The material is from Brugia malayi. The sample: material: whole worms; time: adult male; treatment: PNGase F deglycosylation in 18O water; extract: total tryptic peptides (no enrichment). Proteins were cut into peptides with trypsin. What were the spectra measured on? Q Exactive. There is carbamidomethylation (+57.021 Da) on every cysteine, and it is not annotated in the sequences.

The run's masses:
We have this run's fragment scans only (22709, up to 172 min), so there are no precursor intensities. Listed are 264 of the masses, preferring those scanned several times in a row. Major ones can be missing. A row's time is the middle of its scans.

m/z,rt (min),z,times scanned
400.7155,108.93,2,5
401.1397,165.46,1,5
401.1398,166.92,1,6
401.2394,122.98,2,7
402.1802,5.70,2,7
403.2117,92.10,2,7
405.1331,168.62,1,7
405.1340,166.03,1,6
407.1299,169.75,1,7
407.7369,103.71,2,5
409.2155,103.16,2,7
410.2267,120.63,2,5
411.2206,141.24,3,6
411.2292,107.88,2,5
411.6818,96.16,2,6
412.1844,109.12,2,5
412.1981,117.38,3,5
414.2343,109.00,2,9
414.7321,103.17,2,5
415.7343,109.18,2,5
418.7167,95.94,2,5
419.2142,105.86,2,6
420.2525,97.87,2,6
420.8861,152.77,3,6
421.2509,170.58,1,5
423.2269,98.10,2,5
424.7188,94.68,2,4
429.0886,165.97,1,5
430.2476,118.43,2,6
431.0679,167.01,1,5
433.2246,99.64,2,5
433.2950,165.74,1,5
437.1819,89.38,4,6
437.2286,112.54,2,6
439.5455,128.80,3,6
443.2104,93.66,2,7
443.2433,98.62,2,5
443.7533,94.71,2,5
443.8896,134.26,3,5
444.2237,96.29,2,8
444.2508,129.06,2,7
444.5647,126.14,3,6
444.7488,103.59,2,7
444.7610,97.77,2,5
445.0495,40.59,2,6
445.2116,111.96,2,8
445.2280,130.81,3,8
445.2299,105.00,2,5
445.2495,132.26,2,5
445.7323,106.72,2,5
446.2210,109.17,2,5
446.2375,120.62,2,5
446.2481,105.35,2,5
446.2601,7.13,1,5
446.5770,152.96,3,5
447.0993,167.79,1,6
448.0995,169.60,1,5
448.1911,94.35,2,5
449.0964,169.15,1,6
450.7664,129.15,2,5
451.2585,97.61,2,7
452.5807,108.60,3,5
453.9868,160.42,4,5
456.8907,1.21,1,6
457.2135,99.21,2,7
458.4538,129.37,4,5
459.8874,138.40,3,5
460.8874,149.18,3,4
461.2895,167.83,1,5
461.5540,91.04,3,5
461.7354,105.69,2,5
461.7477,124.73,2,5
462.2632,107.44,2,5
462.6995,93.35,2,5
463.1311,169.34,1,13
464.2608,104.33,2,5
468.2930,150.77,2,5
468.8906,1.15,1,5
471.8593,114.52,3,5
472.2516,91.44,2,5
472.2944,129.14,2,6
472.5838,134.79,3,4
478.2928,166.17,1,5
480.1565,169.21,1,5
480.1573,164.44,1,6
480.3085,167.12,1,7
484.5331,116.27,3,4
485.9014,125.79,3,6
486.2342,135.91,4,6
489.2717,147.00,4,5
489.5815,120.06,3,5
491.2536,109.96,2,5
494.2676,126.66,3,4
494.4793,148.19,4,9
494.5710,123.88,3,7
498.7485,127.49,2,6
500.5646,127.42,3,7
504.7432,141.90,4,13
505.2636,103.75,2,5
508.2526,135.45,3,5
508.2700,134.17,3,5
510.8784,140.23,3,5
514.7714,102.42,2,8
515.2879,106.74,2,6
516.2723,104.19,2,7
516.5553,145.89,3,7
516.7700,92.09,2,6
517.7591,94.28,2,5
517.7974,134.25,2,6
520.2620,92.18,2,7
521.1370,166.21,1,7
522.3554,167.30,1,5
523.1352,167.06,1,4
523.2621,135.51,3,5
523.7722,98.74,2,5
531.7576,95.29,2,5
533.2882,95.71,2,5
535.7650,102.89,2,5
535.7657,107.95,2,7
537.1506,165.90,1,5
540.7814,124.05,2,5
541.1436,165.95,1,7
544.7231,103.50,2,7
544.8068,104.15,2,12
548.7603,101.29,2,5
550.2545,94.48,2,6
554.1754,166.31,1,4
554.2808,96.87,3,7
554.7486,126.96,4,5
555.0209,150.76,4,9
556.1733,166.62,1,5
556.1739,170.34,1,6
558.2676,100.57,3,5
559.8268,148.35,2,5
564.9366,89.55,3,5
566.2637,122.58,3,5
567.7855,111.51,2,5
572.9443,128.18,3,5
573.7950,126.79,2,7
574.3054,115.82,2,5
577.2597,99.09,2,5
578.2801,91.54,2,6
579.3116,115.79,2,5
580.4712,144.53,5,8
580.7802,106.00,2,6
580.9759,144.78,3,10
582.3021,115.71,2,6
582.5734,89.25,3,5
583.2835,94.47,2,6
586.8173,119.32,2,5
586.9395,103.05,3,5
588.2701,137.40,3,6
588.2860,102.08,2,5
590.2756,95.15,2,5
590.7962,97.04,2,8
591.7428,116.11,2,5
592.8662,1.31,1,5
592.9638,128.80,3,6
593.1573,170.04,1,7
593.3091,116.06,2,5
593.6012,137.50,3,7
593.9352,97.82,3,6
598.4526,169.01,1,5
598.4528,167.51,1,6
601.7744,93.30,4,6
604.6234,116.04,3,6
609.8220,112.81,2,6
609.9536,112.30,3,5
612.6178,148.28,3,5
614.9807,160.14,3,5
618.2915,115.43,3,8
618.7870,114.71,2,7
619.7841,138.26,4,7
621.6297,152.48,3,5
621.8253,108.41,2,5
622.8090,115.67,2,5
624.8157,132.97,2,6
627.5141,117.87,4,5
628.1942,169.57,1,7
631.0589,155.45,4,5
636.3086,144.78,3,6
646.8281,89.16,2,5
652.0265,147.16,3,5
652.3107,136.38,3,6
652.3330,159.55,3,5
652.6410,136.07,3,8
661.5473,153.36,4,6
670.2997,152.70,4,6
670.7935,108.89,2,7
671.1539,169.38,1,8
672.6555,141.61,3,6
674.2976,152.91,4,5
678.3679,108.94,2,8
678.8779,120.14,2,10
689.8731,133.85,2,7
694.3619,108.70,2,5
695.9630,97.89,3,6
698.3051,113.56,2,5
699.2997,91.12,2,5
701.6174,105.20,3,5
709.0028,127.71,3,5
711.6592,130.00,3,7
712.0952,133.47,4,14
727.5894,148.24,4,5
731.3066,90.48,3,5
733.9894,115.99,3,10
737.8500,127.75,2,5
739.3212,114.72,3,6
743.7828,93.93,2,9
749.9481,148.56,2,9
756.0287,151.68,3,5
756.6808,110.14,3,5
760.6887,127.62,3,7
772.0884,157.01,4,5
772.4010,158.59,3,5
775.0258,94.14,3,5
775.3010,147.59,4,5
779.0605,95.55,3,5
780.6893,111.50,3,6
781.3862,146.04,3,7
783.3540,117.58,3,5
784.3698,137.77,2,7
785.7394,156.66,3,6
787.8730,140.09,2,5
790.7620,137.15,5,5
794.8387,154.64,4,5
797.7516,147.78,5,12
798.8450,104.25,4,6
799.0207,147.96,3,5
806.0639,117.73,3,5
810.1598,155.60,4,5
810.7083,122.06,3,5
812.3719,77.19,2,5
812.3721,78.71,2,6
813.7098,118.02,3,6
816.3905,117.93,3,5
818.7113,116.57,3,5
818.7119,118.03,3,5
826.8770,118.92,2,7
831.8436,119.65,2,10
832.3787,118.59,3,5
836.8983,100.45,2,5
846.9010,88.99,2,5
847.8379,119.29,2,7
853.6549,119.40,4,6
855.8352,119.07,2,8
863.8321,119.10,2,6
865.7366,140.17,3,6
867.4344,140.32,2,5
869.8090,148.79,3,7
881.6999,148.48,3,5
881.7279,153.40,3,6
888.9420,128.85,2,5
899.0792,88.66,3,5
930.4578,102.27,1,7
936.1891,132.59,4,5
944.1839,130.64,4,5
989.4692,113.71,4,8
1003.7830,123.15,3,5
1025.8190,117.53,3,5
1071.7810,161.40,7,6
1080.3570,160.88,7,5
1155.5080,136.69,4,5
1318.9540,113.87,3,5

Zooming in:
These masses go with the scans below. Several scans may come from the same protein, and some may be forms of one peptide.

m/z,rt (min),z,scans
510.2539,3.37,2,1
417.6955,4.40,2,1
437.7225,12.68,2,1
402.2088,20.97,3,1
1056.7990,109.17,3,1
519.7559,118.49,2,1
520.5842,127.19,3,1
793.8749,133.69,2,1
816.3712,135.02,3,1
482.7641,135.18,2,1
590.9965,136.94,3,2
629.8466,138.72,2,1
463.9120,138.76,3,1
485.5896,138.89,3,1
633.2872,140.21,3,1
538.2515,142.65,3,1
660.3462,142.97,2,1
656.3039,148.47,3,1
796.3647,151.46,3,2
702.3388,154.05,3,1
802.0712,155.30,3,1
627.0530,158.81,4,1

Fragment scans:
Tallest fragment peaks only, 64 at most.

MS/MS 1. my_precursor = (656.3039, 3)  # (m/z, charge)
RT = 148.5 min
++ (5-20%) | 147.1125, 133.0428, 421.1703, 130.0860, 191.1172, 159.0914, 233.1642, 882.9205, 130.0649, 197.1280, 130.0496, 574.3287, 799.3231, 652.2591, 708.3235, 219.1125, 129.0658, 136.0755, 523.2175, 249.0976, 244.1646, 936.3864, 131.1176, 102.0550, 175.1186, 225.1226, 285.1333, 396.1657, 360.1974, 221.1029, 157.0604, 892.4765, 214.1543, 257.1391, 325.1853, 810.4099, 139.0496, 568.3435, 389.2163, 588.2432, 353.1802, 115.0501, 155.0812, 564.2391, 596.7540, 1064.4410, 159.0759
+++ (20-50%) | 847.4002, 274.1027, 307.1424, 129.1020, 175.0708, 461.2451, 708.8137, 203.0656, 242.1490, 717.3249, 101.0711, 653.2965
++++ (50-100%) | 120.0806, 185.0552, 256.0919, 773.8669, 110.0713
Peptide call: DSAFIQLQQHFESECK - firm
Peak assignments:
- 101.0711: immonium Q
- 102.0550: immonium E
- 110.0713: immonium H
- 120.0806: immonium F
- 129.1020: y1-H2O
- 130.0860: y1-NH3
- 133.0428: immonium C(cam)
- 147.1125: y1
- 159.0759: int SA
- 175.0708: a2
- 185.0552: b2-H2O
- 191.1172: int AF-CO
- 203.0656: b2
- 214.1543: int IQ-CO
- 219.1125: int AF
- 242.1490: int IQ
- 256.0919: b3-H2O
- 257.1391: int HF-CO
- 274.1027: b3
- 285.1333: int HF
- 307.1424: y2
- 389.2163: int FIQ
- 421.1703: b4
- 523.2175: y4
- 588.2432: y9-NH3^2+
- 596.7540: y9^2+
- 652.2591: y5
- 653.2965: y10^2+
- 708.3235: y11-H2O^2+
- 708.8137: y11-NH3^2+
- 717.3249: y11^2+
- 773.8669: y12^2+
- 799.3231: y6
- 847.4002: y13^2+
- 882.9205: y14^2+
- 936.3864: y7
- 1064.4410: y8

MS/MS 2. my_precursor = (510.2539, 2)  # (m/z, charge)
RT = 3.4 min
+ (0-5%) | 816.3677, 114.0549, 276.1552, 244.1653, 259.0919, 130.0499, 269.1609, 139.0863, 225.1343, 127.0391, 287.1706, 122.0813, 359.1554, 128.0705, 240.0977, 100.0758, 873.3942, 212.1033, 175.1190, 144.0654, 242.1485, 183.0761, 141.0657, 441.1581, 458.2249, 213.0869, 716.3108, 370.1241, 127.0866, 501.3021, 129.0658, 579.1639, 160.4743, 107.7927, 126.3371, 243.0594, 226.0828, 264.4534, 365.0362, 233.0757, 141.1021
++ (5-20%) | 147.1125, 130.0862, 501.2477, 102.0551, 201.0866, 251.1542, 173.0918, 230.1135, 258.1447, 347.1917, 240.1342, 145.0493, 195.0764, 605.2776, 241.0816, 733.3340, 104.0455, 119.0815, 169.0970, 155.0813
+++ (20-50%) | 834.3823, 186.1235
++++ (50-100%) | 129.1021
Peptide call: GKTQEEAEK - firm
Peak assignments:
- 102.0551: immonium E
- 129.1021: y1-H2O
- 130.0862: y1-NH3
- 147.1125: y1
- 169.0970: b2-NH3
- 186.1235: b2
- 258.1447: y2-H2O
- 269.1609: b3-H2O
- 276.1552: y2
- 287.1706: b3
- 347.1917: y3
- 359.1554: int TQE
- 458.2249: y4-H2O
- 501.2477: prec-H2O^2+
- 605.2776: y5
- 716.3108: y6-NH3
- 733.3340: y6
- 816.3677: y7-H2O
- 834.3823: y7
- 873.3942: b8

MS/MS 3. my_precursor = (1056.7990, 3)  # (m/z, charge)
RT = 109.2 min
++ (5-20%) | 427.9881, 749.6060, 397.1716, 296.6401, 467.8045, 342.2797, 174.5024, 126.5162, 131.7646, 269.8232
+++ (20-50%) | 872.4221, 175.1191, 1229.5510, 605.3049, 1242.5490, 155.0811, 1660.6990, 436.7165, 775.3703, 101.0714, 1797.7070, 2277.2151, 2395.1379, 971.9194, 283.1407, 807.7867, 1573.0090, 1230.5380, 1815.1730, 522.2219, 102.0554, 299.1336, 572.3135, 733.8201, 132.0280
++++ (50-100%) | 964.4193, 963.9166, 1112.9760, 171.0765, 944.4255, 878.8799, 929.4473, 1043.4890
Peptide call: ICPSGPQGFP(ox)GQP(ox)GPPGEM(ox)GENGPP(ox)GPP(ox)GYR - speculative / ICPSGPQGFP(ox)GQP(ox)GPP(ox)GEMGENGPP(ox)GP(ox)PGYR - speculative
The doubt is over which residue is modified.
Peak assignments, taking the likeliest candidate:
- 101.0714: immonium Q
- 102.0554: immonium E
- 155.0811: int GP
- 171.0765: int P(ox)G
- 175.1191: y1
- 283.1407: int GPQ
- 299.1336: int P(ox)GQ
- 436.7165: y8^2+
- 605.3049: y5
- 775.3703: y7
- 872.4221: y8
- 878.8799: y17^2+
- 929.4473: y9
- 944.4255: b9
- 963.9166: y19^2+
- 964.4193: y19^2+ isotope
- 1043.4890: y10
- 1112.9760: y22^2+
- 1229.5510: y12
- 1242.5490: b12

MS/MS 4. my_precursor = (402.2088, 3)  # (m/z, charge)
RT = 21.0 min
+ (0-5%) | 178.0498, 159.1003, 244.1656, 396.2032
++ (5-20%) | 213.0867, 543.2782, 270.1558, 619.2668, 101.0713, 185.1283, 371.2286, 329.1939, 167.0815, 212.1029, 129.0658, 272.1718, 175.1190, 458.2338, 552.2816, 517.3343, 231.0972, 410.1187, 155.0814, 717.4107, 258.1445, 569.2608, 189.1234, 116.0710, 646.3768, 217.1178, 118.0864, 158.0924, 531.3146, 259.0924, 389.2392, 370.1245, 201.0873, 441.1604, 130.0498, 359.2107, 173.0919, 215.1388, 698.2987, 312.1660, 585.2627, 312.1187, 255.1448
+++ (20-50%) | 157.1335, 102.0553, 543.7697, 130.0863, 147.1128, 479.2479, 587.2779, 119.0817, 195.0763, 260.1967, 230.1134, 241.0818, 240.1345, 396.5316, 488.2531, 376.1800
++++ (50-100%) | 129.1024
Peptide call: TQEEAEKELK - good
Peak assignments:
- 101.0713: immonium Q
- 102.0553: immonium E
- 129.1024: y1-H2O
- 130.0863: y1-NH3
- 147.1128: y1
- 212.1029: b2-H2O
- 213.0867: b2-NH3
- 230.1134: b2
- 260.1967: y2
- 359.2107: y6^2+
- 371.2286: y3-H2O
- 389.2392: y3
- 396.2032: prec-H2O^3+
- 396.5316: prec-NH3^3+
- 479.2479: y8-H2O^2+
- 488.2531: y8^2+
- 517.3343: y4
- 543.2782: y9-H2O^2+
- 543.7697: y9-NH3^2+
- 552.2816: y9^2+
- 646.3768: y5
- 717.4107: y6

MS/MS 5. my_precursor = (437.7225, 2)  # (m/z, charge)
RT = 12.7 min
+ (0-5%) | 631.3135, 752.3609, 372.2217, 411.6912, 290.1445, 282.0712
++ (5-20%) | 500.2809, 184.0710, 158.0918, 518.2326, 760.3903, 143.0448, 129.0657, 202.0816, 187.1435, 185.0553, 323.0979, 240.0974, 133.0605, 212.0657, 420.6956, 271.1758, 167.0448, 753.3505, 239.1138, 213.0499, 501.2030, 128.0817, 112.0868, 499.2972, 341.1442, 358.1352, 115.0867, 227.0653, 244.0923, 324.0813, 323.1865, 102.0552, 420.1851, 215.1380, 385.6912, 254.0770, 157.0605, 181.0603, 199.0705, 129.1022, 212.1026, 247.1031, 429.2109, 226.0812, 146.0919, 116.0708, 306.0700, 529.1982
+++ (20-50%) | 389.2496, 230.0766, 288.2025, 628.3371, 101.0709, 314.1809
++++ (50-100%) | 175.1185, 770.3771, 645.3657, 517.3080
Peptide call: NDQQTIR - firm
Peak assignments:
- 101.0709: immonium Q
- 112.0868: immonium R-NH3
- 158.0918: y1-NH3
- 175.1185: y1
- 187.1435: int TI-CO
- 202.0816: a2
- 212.0657: b2-H2O
- 213.0499: b2-NH3
- 215.1380: int TI
- 230.0766: b2
- 244.0923: int DQ
- 271.1758: y2-NH3
- 288.2025: y2
- 314.1809: y5-H2O^2+
- 323.1865: y5^2+
- 358.1352: b3
- 372.2217: y3-NH3
- 389.2496: y3
- 429.2109: prec-NH3^2+
- 499.2972: y4-H2O
- 500.2809: y4-NH3
- 517.3080: y4
- 628.3371: y5-NH3
- 645.3657: y5
- 760.3903: y6

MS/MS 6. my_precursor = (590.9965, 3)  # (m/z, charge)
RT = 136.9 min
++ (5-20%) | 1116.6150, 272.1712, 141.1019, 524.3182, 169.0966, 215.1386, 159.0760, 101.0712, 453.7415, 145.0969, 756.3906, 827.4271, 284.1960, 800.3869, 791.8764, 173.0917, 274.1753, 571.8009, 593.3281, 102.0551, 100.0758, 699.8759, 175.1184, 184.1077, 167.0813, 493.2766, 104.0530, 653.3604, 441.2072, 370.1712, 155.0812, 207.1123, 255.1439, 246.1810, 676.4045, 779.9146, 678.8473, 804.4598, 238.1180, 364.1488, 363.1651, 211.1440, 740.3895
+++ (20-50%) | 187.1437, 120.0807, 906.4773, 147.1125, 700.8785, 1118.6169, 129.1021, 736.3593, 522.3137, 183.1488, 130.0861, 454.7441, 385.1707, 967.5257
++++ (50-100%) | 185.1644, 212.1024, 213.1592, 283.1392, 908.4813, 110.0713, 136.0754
Peptide call: VIASPNAPIPATDIHPR as its M+2 isotope - firm
Peak assignments:
- 110.0713: immonium H
- 175.1184: y1
- 185.1644: a2
- 213.1592: b2
- 255.1439: y2-NH3
- 272.1712: y2
- 283.1392: int PNA
- 284.1960: b3
- 370.1712: int ASPN
- 385.1707: int PATD
- 453.7415: y8^2+
- 493.2766: int PNAPI
- 522.3137: y4
- 653.3604: b7
- 699.8759: y13^2+
- 906.4773: y8
- 1116.6150: y10

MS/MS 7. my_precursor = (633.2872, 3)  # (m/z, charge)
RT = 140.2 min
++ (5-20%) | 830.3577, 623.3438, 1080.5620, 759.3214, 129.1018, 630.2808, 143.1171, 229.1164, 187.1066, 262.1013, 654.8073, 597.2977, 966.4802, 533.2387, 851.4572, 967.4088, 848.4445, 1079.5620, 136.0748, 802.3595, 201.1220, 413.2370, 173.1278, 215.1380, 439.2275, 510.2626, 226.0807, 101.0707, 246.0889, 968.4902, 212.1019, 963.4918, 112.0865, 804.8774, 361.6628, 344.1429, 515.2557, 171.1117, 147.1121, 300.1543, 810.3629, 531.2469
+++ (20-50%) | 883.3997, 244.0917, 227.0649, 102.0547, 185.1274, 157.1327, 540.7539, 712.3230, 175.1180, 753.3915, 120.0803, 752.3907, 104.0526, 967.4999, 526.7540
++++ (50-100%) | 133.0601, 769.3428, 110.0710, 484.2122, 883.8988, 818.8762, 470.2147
Peptide call: RKDDDEAHLIDDNVEN - firm
Peak assignments:
- 102.0547: immonium E
- 110.0710: immonium H
- 112.0865: immonium R-NH3
- 133.0601: y1
- 201.1220: int ID-CO
- 229.1164: int ID
- 244.0917: y2-H2O
- 262.1013: y2
- 344.1429: y3-NH3
- 484.2122: b8^2+
- 515.2557: b4
- 540.7539: b9^2+
- 597.2977: b10^2+
- 630.2808: b5
- 654.8073: b11^2+
- 712.3230: b12^2+
- 759.3214: b6
- 769.3428: b13^2+
- 802.3595: a7
- 810.3629: b14-NH3^2+
- 818.8762: b14^2+
- 830.3577: b7
- 883.3997: b15^2+
- 883.8988: b15^2+ isotope
- 967.4088: b8
Looks chimeric with: LALDVEIATYR (2+), giving y1 175.1180, b2 185.1274, b4 413.2370, y3 439.2275, y4 510.2626, y5 623.3438, y6 752.3907, y7 851.4572, y8 966.4802, y9 1079.5620

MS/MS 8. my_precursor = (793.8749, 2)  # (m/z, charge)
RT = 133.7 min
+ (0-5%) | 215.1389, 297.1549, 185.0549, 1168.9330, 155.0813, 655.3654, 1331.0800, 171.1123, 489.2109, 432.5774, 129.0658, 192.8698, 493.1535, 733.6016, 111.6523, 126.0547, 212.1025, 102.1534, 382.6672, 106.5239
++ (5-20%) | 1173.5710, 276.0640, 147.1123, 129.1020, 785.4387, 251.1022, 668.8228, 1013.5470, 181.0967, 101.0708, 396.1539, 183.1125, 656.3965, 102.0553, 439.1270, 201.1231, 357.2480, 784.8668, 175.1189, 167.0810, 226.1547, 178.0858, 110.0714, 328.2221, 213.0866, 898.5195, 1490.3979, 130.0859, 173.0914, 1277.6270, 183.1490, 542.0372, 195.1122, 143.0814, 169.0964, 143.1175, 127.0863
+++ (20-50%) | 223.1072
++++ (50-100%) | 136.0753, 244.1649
Peptide call: YSYCDIEAEVIPK - firm
Peak assignments:
- 102.0553: immonium E
- 129.1020: y1-H2O
- 130.0859: y1-NH3
- 136.0753: immonium Y
- 147.1123: y1
- 223.1072: a2
- 226.1547: y2-H2O
- 244.1649: y2
- 251.1022: b2
- 276.0640: int CD
- 357.2480: y3
- 396.1539: b3-H2O
- 439.1270: int YCD
- 656.3965: y6
- 668.8228: y11^2+
- 784.8668: prec-H2O^2+
- 785.4387: y7
- 898.5195: y8
- 1013.5470: y9
- 1173.5710: y10

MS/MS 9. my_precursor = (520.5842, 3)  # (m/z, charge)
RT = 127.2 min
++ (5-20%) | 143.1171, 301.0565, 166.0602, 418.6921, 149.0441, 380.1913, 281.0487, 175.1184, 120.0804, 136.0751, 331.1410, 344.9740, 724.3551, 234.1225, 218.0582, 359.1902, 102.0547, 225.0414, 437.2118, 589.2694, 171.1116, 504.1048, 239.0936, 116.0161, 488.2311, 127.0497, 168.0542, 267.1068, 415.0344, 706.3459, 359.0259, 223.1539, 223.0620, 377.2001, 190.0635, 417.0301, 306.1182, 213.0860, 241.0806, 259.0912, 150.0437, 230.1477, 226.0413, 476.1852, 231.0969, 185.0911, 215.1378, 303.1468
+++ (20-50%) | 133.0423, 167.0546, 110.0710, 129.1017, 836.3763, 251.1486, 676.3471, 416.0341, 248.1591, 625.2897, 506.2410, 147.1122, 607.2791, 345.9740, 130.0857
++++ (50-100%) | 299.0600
Peptide call: IHEGSTVCGIEETK - firm
Peak assignments:
- 102.0547: immonium E
- 110.0710: immonium H
- 129.1017: y1-H2O
- 130.0857: y1-NH3
- 133.0423: immonium C(cam)
- 147.1122: y1
- 223.1539: a2
- 230.1477: y2-H2O
- 248.1591: y2
- 251.1486: b2
- 331.1410: int CGI
- 359.1902: y3-H2O
- 377.2001: y3
- 380.1913: b3
- 418.6921: y7^2+
- 437.2118: b4
- 488.2311: y4-H2O
- 506.2410: y4
- 607.2791: b6-H2O
- 625.2897: b6
- 676.3471: y6
- 706.3459: b7-H2O
- 724.3551: b7
- 836.3763: y7

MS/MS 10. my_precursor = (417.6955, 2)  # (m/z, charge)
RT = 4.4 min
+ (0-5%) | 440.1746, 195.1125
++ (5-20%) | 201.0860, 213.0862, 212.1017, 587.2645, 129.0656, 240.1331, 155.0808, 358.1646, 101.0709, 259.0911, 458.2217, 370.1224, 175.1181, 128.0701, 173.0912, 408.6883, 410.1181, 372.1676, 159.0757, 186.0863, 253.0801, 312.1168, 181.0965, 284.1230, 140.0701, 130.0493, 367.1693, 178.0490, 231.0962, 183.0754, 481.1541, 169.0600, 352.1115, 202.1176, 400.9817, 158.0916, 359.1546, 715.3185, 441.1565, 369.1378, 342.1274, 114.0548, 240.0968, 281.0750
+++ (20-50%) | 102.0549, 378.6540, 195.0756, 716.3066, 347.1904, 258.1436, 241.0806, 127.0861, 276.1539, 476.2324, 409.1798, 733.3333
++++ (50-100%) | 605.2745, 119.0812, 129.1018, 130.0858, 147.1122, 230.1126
Against scan 2, this peptide measures about 185.12 Da lighter. Recurring here: that scan's y1, y2, y3, y5 and y6.
Peptide call: TQEEAEK - firm
Peak assignments:
- 101.0709: immonium Q
- 102.0549: immonium E
- 129.1018: y1-H2O
- 130.0858: y1-NH3
- 147.1122: y1
- 173.0912: int EA-CO
- 183.0754: int EA-H2O
- 201.0860: int EA
- 202.1176: a2
- 212.1017: b2-H2O
- 213.0862: b2-NH3
- 230.1126: b2
- 231.0962: int EE-CO
- 241.0806: int EE-H2O
- 258.1436: y2-H2O
- 259.0911: int EE
- 276.1539: y2
- 342.1274: b3-NH3
- 347.1904: y3
- 358.1646: y6-H2O^2+
- 359.1546: b3
- 367.1693: y6^2+
- 408.6883: prec-H2O^2+
- 409.1798: prec-NH3^2+
- 458.2217: y4-H2O
- 476.2324: y4
- 587.2645: y5-H2O
- 605.2745: y5
- 715.3185: y6-H2O
- 716.3066: y6-NH3
- 733.3333: y6

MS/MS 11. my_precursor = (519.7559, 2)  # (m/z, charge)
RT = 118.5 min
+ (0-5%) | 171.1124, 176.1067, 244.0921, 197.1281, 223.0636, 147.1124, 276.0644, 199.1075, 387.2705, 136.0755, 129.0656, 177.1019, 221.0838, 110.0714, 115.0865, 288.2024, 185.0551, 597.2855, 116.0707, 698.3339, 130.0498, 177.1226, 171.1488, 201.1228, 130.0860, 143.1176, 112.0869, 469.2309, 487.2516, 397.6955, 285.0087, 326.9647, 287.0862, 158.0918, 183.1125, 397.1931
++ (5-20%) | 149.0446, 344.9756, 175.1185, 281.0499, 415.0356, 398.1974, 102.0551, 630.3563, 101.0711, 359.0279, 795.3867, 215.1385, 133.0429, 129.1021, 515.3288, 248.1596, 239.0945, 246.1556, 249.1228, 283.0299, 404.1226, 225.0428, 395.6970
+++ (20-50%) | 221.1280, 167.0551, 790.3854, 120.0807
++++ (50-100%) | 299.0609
Peptide call: TFCDQVIR - firm
Peak assignments:
- 101.0711: immonium Q
- 112.0869: immonium R-NH3
- 120.0807: immonium F
- 133.0429: immonium C(cam)
- 158.0918: y1-NH3
- 175.1185: y1
- 221.1280: a2
- 249.1228: b2
- 288.2024: y2
- 387.2705: y3
- 395.6970: y6^2+
- 404.1226: int CDQ
- 469.2309: y7^2+
- 515.3288: y4
- 630.3563: y5
- 790.3854: y6

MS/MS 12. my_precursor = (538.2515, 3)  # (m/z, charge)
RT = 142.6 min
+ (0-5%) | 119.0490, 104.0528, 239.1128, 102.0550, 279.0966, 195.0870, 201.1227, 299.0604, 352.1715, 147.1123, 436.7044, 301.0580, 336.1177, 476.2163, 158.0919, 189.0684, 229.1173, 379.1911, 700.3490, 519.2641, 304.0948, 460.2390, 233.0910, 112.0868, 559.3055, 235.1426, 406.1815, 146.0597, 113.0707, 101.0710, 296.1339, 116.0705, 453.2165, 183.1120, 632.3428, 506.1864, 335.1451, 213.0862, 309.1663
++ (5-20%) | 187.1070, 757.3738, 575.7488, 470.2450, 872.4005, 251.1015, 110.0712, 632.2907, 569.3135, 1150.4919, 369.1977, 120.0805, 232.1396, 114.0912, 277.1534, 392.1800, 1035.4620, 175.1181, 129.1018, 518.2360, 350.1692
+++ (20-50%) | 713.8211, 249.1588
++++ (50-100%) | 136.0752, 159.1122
Peptide call: SVYLDYDGMVTHGR - firm
Peak assignments:
- 104.0528: immonium M
- 110.0712: immonium H
- 112.0868: immonium R-NH3
- 136.0752: immonium Y
- 158.0919: y1-NH3
- 159.1122: a2
- 175.1181: y1
- 183.1120: int VT-H2O
- 187.1070: b2
- 189.0684: int GM
- 195.0870: int HG
- 201.1227: int VT
- 229.1173: int LD
- 232.1396: y2
- 239.1128: int TH
- 249.1588: int YL-CO
- 251.1015: int DY-CO
- 277.1534: int YL
- 279.0966: int DY
- 296.1339: int THG
- 304.0948: int DGM
- 336.1177: int YDG
- 350.1692: b3
- 352.1715: y3-NH3
- 369.1977: y3
- 379.1911: y7^2+
- 392.1800: int YLD
- 436.7044: y8^2+
- 453.2165: y4-NH3
- 470.2450: y4
- 476.2163: y12^3+
- 518.2360: y9^2+
- 569.3135: y5
- 575.7488: y10^2+
- 632.2907: y11^2+
- 700.3490: y6
- 713.8211: y12^2+
- 757.3738: y7
- 872.4005: y8
- 1035.4620: y9
- 1150.4919: y10

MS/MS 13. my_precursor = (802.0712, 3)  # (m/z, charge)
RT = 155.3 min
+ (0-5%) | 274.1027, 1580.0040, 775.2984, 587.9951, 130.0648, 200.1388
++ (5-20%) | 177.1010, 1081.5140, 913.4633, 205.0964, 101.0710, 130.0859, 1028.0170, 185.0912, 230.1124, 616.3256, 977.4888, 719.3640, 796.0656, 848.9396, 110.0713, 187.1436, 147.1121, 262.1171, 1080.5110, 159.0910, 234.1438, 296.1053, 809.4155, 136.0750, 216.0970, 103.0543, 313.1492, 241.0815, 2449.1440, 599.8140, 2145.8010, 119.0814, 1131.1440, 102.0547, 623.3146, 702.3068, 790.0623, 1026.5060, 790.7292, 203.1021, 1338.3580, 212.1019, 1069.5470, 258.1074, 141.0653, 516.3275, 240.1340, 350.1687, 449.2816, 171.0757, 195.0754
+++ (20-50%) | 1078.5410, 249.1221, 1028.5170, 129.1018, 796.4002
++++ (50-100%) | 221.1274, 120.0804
Peptide call: TFTTQETITNATSAKEWFLSK - good
Peak assignments:
- 101.0710: immonium Q
- 102.0547: immonium E
- 120.0804: immonium F
- 129.1018: y1-H2O
- 130.0859: y1-NH3
- 147.1121: y1
- 159.0910: immonium W
- 185.0912: int TT-H2O
- 200.1388: int AK
- 203.1021: int TT
- 212.1019: int TQ-H2O
- 216.0970: int TN
- 221.1274: a2
- 230.1124: int TQ
- 234.1438: y2
- 249.1221: b2
- 258.1074: int QE
- 350.1687: b3
- 719.3640: y19^3+
- 796.0656: prec-H2O^3+
- 796.4002: prec-H2O^3+ isotope
- 809.4155: y6
- 848.9396: y15^2+
- 913.4633: y16^2+
- 977.4888: y17^2+
- 1028.0170: y18^2+
- 1028.5170: y18^2+ isotope
- 1078.5410: y19^2+

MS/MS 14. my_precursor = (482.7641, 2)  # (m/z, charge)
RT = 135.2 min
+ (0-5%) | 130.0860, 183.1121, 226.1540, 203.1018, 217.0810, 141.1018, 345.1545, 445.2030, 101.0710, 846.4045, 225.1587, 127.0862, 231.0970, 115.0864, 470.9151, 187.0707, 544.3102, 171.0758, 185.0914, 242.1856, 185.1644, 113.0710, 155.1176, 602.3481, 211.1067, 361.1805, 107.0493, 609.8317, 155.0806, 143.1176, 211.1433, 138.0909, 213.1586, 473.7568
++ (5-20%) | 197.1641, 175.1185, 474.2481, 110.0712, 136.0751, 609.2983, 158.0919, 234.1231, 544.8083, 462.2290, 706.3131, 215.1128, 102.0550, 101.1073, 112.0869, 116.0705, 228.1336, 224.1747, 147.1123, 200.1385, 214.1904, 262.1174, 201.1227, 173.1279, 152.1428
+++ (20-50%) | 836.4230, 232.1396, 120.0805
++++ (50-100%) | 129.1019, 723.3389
Peptide call: KINFTEGR - firm
Peak assignments:
- 101.1073: a1
- 102.0550: immonium E
- 112.0869: immonium R-NH3
- 120.0805: immonium F
- 158.0919: y1-NH3
- 175.1185: y1
- 187.0707: int EG
- 200.1385: int IN-CO
- 203.1018: int TE-CO
- 214.1904: a2
- 215.1128: y2-NH3
- 224.1747: b2-H2O
- 225.1587: b2-NH3
- 228.1336: int IN
- 231.0970: int TE
- 232.1396: y2
- 234.1231: int NF-CO
- 242.1856: b2
- 262.1174: int NF
- 361.1805: y3
- 445.2030: y4-NH3
- 462.2290: y4
- 473.7568: prec-H2O^2+
- 474.2481: prec-NH3^2+
- 609.2983: y5
- 706.3131: y6-NH3
- 723.3389: y6
- 836.4230: y7

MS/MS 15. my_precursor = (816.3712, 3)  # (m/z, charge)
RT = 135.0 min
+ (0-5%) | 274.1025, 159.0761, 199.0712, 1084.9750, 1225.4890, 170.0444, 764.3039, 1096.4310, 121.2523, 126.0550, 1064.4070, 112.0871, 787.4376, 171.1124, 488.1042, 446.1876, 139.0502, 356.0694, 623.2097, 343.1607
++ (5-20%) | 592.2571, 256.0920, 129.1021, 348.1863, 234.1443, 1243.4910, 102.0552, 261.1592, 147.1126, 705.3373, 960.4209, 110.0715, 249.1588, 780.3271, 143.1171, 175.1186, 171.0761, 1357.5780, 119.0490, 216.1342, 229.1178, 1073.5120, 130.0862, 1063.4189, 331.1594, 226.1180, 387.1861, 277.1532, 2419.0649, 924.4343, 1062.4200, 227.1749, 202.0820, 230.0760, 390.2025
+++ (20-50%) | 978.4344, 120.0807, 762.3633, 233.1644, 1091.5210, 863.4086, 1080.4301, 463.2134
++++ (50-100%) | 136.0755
Peptide call: FLENGTDN(deam)GEYLIDTGLEDNSK as its M+2 isotope - tentative / FLEN(deam)GTDNGEYLIDTGLEDNSK as its M+2 isotope - tentative
Peak assignments, taking the likeliest candidate:
- 102.0552: immonium E
- 120.0807: immonium F
- 129.1021: y1-H2O
- 130.0862: y1-NH3
- 136.0755: immonium Y
- 143.1171: int GL-CO
- 147.1126: y1
- 159.0761: int GT
- 171.1124: int GL
- 202.0820: int NS
- 216.1342: y2-H2O
- 227.1749: int LI
- 229.1178: int ID
- 230.0760: int DN
- 233.1644: a2
- 234.1443: y2
- 249.1588: int YL-CO
- 256.0920: int GTD-H2O
- 261.1592: b2
- 274.1025: int GTD
- 277.1532: int YL
- 331.1594: y3-NH3
- 348.1863: y3
- 387.1861: int IDTG
- 390.2025: b3
- 446.1876: y4-NH3
- 463.2134: y4
- 592.2571: y5
- 705.3373: y6
- 762.3633: y7
- 863.4086: y8
- 960.4209: y9-H2O
- 978.4344: y9
- 1073.5120: y10-H2O
- 1091.5210: y10

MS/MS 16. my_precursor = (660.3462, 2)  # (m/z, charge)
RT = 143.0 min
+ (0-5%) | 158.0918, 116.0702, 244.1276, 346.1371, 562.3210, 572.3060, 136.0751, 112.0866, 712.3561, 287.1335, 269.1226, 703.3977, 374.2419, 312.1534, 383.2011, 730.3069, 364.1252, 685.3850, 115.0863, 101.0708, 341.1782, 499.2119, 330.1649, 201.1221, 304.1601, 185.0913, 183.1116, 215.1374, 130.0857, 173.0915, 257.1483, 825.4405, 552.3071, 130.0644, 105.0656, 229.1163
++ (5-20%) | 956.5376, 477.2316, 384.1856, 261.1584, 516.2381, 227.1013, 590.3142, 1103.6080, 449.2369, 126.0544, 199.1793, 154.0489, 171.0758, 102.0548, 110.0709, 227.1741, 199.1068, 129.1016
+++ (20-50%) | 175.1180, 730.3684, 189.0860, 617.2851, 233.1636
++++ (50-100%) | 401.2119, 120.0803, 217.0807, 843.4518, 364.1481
Peptide call: SEFILLTDPER - firm
Peak assignments:
- 102.0548: immonium E
- 112.0866: immonium R-NH3
- 120.0803: immonium F
- 158.0918: y1-NH3
- 175.1180: y1
- 189.0860: a2
- 199.1068: int PE-CO
- 199.1793: int IL-CO
- 215.1374: int LT
- 217.0807: b2
- 227.1013: int PE
- 227.1741: int IL
- 233.1636: int FI-CO
- 261.1584: int FI
- 287.1335: y2-NH3
- 304.1601: y2
- 312.1534: int LTD-H2O
- 330.1649: int LTD
- 346.1371: b3-H2O
- 364.1481: b3
- 374.2419: int FIL
- 383.2011: y3-H2O
- 384.1856: y3-NH3
- 401.2119: y3
- 449.2369: a4
- 477.2316: b4
- 499.2119: y4-NH3
- 516.2381: y4
- 552.3071: y9^2+
- 562.3210: a5
- 572.3060: b5-H2O
- 590.3142: b5
- 617.2851: y5
- 685.3850: b6-H2O
- 703.3977: b6
- 712.3561: y6-H2O
- 730.3684: y6
- 825.4405: y7-H2O
- 843.4518: y7
- 956.5376: y8
- 1103.6080: y9

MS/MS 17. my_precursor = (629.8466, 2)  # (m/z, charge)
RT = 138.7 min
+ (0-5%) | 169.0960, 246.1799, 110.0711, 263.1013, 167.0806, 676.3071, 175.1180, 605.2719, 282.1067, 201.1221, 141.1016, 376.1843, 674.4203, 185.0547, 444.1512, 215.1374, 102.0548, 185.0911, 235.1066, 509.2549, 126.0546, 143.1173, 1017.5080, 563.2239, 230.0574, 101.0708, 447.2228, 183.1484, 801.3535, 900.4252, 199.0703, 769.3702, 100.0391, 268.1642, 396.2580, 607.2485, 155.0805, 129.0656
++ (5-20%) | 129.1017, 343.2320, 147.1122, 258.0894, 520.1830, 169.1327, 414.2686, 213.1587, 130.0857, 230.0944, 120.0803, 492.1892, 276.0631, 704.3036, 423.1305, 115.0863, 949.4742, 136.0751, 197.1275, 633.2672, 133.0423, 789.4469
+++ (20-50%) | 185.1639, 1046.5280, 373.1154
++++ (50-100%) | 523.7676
Peptide call: LVPCDFIAPVK - firm
Peak assignments:
- 120.0803: immonium F
- 129.1017: y1-H2O
- 130.0857: y1-NH3
- 133.0423: immonium C(cam)
- 141.1016: int AP-CO
- 147.1122: y1
- 169.0960: int AP
- 169.1327: int VP-CO
- 185.1639: a2
- 197.1275: int VP
- 213.1587: b2
- 230.0944: int PC-CO
- 235.1066: int DF-CO
- 246.1799: y2
- 258.0894: int PC
- 263.1013: int DF
- 268.1642: int APV
- 276.0631: int CD
- 343.2320: y3
- 373.1154: int PCD
- 376.1843: int DFI
- 396.2580: y4-H2O
- 414.2686: y4
- 423.1305: int CDF
- 447.2228: int DFIA
- 520.1830: int PCDF
- 523.7676: y9^2+
- 633.2672: int PCDFI
- 674.4203: y6
- 704.3036: int PCDFIA
- 789.4469: y7
- 949.4742: y8
- 1046.5280: y9

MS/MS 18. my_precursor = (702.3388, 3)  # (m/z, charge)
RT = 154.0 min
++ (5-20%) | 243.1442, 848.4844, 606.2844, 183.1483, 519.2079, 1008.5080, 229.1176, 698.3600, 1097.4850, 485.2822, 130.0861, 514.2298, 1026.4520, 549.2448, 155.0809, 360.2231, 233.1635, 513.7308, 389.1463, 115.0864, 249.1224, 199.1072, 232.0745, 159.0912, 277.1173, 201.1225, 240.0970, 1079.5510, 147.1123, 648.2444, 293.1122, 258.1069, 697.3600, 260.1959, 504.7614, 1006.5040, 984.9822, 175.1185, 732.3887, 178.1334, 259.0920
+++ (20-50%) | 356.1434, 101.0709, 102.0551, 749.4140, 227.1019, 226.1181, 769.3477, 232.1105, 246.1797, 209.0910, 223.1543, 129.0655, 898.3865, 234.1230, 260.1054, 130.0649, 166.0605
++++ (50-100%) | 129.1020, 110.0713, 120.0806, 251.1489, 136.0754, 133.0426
Peptide call: LHPEEYEQACVEFLNKV - firm
Peak assignments:
- 101.0709: immonium Q
- 102.0551: immonium E
- 110.0713: immonium H
- 120.0806: immonium F
- 133.0426: immonium C(cam)
- 136.0754: immonium Y
- 223.1543: a2
- 246.1797: y2
- 251.1489: b2
- 356.1434: int PEE
- 360.2231: y3
- 389.1463: int CVE
- 504.7614: y8^2+
- 513.7308: b8^2+
- 514.2298: b8^2+ isotope
- 519.2079: int PEEY
- 549.2448: b9^2+
- 606.2844: b5
- 648.2444: int PEEYE
- 732.3887: y6-NH3
- 749.4140: y6
- 769.3477: b6
- 848.4844: y7
- 898.3865: b7
- 1008.5080: y8
- 1026.4520: b8
- 1079.5510: y9
- 1097.4850: b9

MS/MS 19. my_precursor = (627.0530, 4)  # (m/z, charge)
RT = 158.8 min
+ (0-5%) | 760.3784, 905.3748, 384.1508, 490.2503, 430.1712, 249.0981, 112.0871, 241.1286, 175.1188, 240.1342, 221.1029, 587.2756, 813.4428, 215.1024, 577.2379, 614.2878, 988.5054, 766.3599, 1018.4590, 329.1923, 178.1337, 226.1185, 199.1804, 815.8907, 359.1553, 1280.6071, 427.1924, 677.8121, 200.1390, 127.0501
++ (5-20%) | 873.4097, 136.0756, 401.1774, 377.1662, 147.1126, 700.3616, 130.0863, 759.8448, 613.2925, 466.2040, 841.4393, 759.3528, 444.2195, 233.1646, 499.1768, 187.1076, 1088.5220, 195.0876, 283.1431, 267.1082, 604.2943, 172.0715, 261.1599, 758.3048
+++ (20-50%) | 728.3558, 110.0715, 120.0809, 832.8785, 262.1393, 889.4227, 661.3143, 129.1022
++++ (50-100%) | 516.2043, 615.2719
Peptide call: REDDVILFYEHGGVDVGNIDDK - firm
Peak assignments:
- 110.0715: immonium H
- 112.0871: immonium R-NH3
- 120.0809: immonium F
- 129.1022: y1-H2O
- 130.0863: y1-NH3
- 136.0756: immonium Y
- 147.1126: y1
- 172.0715: int GN
- 187.1076: int DV-CO
- 195.0876: int HG
- 215.1024: int DV
- 233.1646: int LF-CO
- 249.0981: int EH-H2O
- 261.1599: int LF
- 262.1393: y2
- 267.1082: int EH
- 359.1553: y3-H2O
- 377.1662: y3
- 384.1508: b3-NH3
- 401.1774: b3
- 430.1712: int YEH
- 490.2503: y4
- 499.1768: b4-NH3
- 516.2043: b4
- 577.2379: int FYEH
- 587.2756: a5
- 604.2943: y5
- 613.2925: y12^2+
- 615.2719: b5
- 661.3143: y6
- 677.8121: y13^2+
- 700.3616: a6
- 728.3558: b6
- 759.3528: y14^2+
- 760.3784: y7
- 766.3599: b13^2+
- 813.4428: a7
- 815.8907: b14^2+
- 832.8785: y15^2+
- 841.4393: b7
- 873.4097: b15^2+
- 889.4227: y16^2+
- 988.5054: b8
- 1088.5220: y11
- 1280.6071: b10

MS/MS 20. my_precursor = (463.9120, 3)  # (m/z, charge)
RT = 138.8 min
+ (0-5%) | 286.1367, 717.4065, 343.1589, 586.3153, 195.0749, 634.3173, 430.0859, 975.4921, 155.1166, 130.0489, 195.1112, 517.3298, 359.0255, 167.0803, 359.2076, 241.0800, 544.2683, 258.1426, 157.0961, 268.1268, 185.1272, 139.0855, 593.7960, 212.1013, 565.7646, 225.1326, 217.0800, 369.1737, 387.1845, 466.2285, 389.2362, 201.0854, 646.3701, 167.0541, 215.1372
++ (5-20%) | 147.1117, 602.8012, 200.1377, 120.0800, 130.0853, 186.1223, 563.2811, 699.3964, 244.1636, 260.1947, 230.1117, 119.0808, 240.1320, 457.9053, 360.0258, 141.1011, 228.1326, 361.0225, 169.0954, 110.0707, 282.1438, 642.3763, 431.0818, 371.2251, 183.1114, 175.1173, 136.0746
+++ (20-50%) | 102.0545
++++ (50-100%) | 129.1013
Compared with scan 4, this peptide measures about 185.11 Da heavier. Recurring here: scan 4's y1, y2, y3, y4, y5, y6 and y6^2+.
Peptide call: GKTQEEAEKELK - firm
Peak assignments:
- 102.0545: immonium E
- 129.1013: y1-H2O
- 130.0853: y1-NH3
- 147.1117: y1
- 169.0954: b2-NH3
- 186.1223: b2
- 260.1947: y2
- 359.2076: y6^2+
- 369.1737: int EKE-H2O
- 371.2251: y3-H2O
- 387.1845: int EKE
- 389.2362: y3
- 457.9053: prec-H2O^3+
- 517.3298: y4
- 544.2683: b5
- 565.7646: b10^2+
- 593.7960: y10-H2O^2+
- 602.8012: y10^2+
- 646.3701: y5
- 699.3964: y6-H2O
- 717.4065: y6
- 975.4921: y8

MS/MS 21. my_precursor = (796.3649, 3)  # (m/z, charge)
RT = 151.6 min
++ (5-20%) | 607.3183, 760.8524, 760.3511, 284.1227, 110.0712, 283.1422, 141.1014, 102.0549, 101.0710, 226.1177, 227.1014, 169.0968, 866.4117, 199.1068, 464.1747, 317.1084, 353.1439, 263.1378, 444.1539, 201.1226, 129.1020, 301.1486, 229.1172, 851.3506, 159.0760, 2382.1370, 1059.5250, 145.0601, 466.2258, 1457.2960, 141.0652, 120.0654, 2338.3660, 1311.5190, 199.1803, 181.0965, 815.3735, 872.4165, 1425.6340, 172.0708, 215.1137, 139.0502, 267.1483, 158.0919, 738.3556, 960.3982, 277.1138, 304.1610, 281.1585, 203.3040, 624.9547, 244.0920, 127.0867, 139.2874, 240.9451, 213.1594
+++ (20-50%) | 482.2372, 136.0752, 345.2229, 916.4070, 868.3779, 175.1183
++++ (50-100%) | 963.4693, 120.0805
Peptide call: YFSNDIQPEGCLPAGMFDIGR - good
Peak assignments:
- 101.0710: immonium Q
- 102.0549: immonium E
- 120.0805: immonium F
- 136.0752: immonium Y
- 141.1014: int PA-CO
- 158.0919: y1-NH3
- 169.0968: int PA
- 175.1183: y1
- 199.1068: int PE-CO
- 201.1226: int DI-CO
- 215.1137: y2-NH3
- 226.1177: int QP
- 227.1014: int PE
- 229.1172: int DI
- 283.1422: a2
- 284.1227: int PEG
- 304.1610: y5^2+
- 317.1084: int SND
- 345.2229: y3
- 444.1539: int PEGC
- 464.1747: int FSND
- 482.2372: y9^2+
- 607.3183: y5
- 738.3556: y6
- 760.3511: y14^2+
- 760.8524: y14^2+ isotope
- 815.3735: y15-H2O^2+
- 851.3506: b7-NH3
- 866.4117: y8
- 868.3779: b7
- 872.4165: y16-NH3^2+
- 963.4693: y9
- 1059.5250: y10-NH3
- 1311.5190: b11

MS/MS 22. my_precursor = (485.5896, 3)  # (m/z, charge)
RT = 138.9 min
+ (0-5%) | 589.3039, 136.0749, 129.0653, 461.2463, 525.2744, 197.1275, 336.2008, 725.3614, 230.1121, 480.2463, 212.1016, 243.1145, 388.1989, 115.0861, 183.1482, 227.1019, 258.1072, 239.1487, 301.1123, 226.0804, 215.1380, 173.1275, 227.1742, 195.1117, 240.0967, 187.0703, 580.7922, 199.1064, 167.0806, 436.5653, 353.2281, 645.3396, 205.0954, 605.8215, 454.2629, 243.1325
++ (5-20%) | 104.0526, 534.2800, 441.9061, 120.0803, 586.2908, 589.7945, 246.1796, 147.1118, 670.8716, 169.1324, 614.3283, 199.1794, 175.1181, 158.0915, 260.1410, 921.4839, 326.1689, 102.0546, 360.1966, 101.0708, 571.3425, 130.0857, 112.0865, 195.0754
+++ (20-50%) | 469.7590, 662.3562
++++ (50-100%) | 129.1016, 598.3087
Peptide call: MKQEPVRPEQGR - firm
Peak assignments:
- 101.0708: immonium Q
- 102.0546: immonium E
- 104.0526: immonium M
- 112.0865: immonium R-NH3
- 158.0915: y1-NH3
- 169.1324: int PV-CO
- 175.1181: y1
- 197.1275: int PV
- 199.1064: int EP-CO
- 227.1019: int EP
- 230.1121: int QE-CO
- 240.0967: int QE-H2O
- 243.1145: b2-NH3
- 258.1072: int QE
- 260.1410: b2
- 326.1689: int EPV
- 353.2281: int PVR
- 360.1966: y3
- 388.1989: b3
- 441.9061: y11^3+
- 461.2463: y8-NH3^2+
- 469.7590: y8^2+
- 525.2744: y9-H2O^2+
- 534.2800: y9^2+
- 586.2908: y5
- 589.3039: y10-H2O^2+
- 589.7945: y10-NH3^2+
- 598.3087: y10^2+
- 662.3562: y11^2+
- 725.3614: y6-NH3
- 921.4839: y8-NH3

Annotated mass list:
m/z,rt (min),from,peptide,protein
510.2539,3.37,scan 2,GKTQEEAEK,bma-gpi-1
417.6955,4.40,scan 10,TQEEAEK,bma-gpi-1
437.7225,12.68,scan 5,NDQQTIR,bma-rho-1.2
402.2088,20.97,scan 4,TQEEAEKELK,bma-gpi-1
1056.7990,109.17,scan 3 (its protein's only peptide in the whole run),ICPSGPQGFP(ox)GQP(ox)GPPGEM(ox)GENGPP(ox)GPP(ox)GYR (only a guess),"Bma-col-104, if the peptide is right (rests on one peptide)"
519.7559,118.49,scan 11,TFCDQVIR,bma-gpi-1
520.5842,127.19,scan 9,IHEGSTVCGIEETK,"Bm6398, isoform b (A0A0J9XUJ1)"
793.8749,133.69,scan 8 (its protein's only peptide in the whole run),YSYCDIEAEVIPK,Bm9348 (A0A0K0JYY9) (rests on one peptide)
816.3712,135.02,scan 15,FLENGTDN(deam)GEYLIDTGLEDNSK as its M+2 isotope (uncertain),Bma-scav-3
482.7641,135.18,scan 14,KINFTEGR,bma-gpi-1
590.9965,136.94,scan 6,VIASPNAPIPATDIHPR as its M+2 isotope,Bma-ril-1
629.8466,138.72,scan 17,LVPCDFIAPVK,bma-gpi-1
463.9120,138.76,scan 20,GKTQEEAEKELK,bma-gpi-1
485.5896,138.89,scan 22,MKQEPVRPEQGR,bma-rho-1.2
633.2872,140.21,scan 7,RKDDDEAHLIDDNVEN,Bma-scav-3
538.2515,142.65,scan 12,SVYLDYDGMVTHGR,Bma-scav-3
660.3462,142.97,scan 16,SEFILLTDPER,"Bm6398, isoform b (A0A0J9XUJ1)"
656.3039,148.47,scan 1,DSAFIQLQQHFESECK,bma-gpi-1
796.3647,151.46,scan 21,YFSNDIQPEGCLPAGMFDIGR,Bma-scav-3
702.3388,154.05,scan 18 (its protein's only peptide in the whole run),LHPEEYEQACVEFLNKV,Bm5995 (A0A0H5S346) (rests on one peptide)
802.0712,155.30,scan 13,TFTTQETITNATSAKEWFLSK,bma-gpi-1
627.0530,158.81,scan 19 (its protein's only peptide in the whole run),REDDVILFYEHGGVDVGNIDDK,ATP-citrate synthase (A0A0J9Y927) (rests on one peptide)

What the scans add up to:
- Scans 1, 2, 4, 10, 11, 13, 14, 17 and 20: 9 peptides of Glucose-6-phosphate isomerase (bma-gpi-1, A0A0I9NC48). These scans cover residues 378-393, 460-467, 502-509, 582-602, 771-781 and 809-820 of its 927 residues.
- Scans 5 and 22: 2 peptides of Bm9534 (bma-rho-1.2, A0A0K0JZL9). These scans cover residues 123-129 and 134-145 of its 192 residues.
- Scans 7, 12, 15 and 21: 4 peptides of CD36 family protein (Bma-scav-3, A0A4E9F492). These scans cover residues 218-239, 291-304, 335-355 and 492-507 of its 507 residues.
- Scans 9 and 16: 2 peptides of Bm6398, isoform b (Bm6398, A0A0J9XUJ1). These scans cover residues 560-570 and 817-830 of its 840 residues.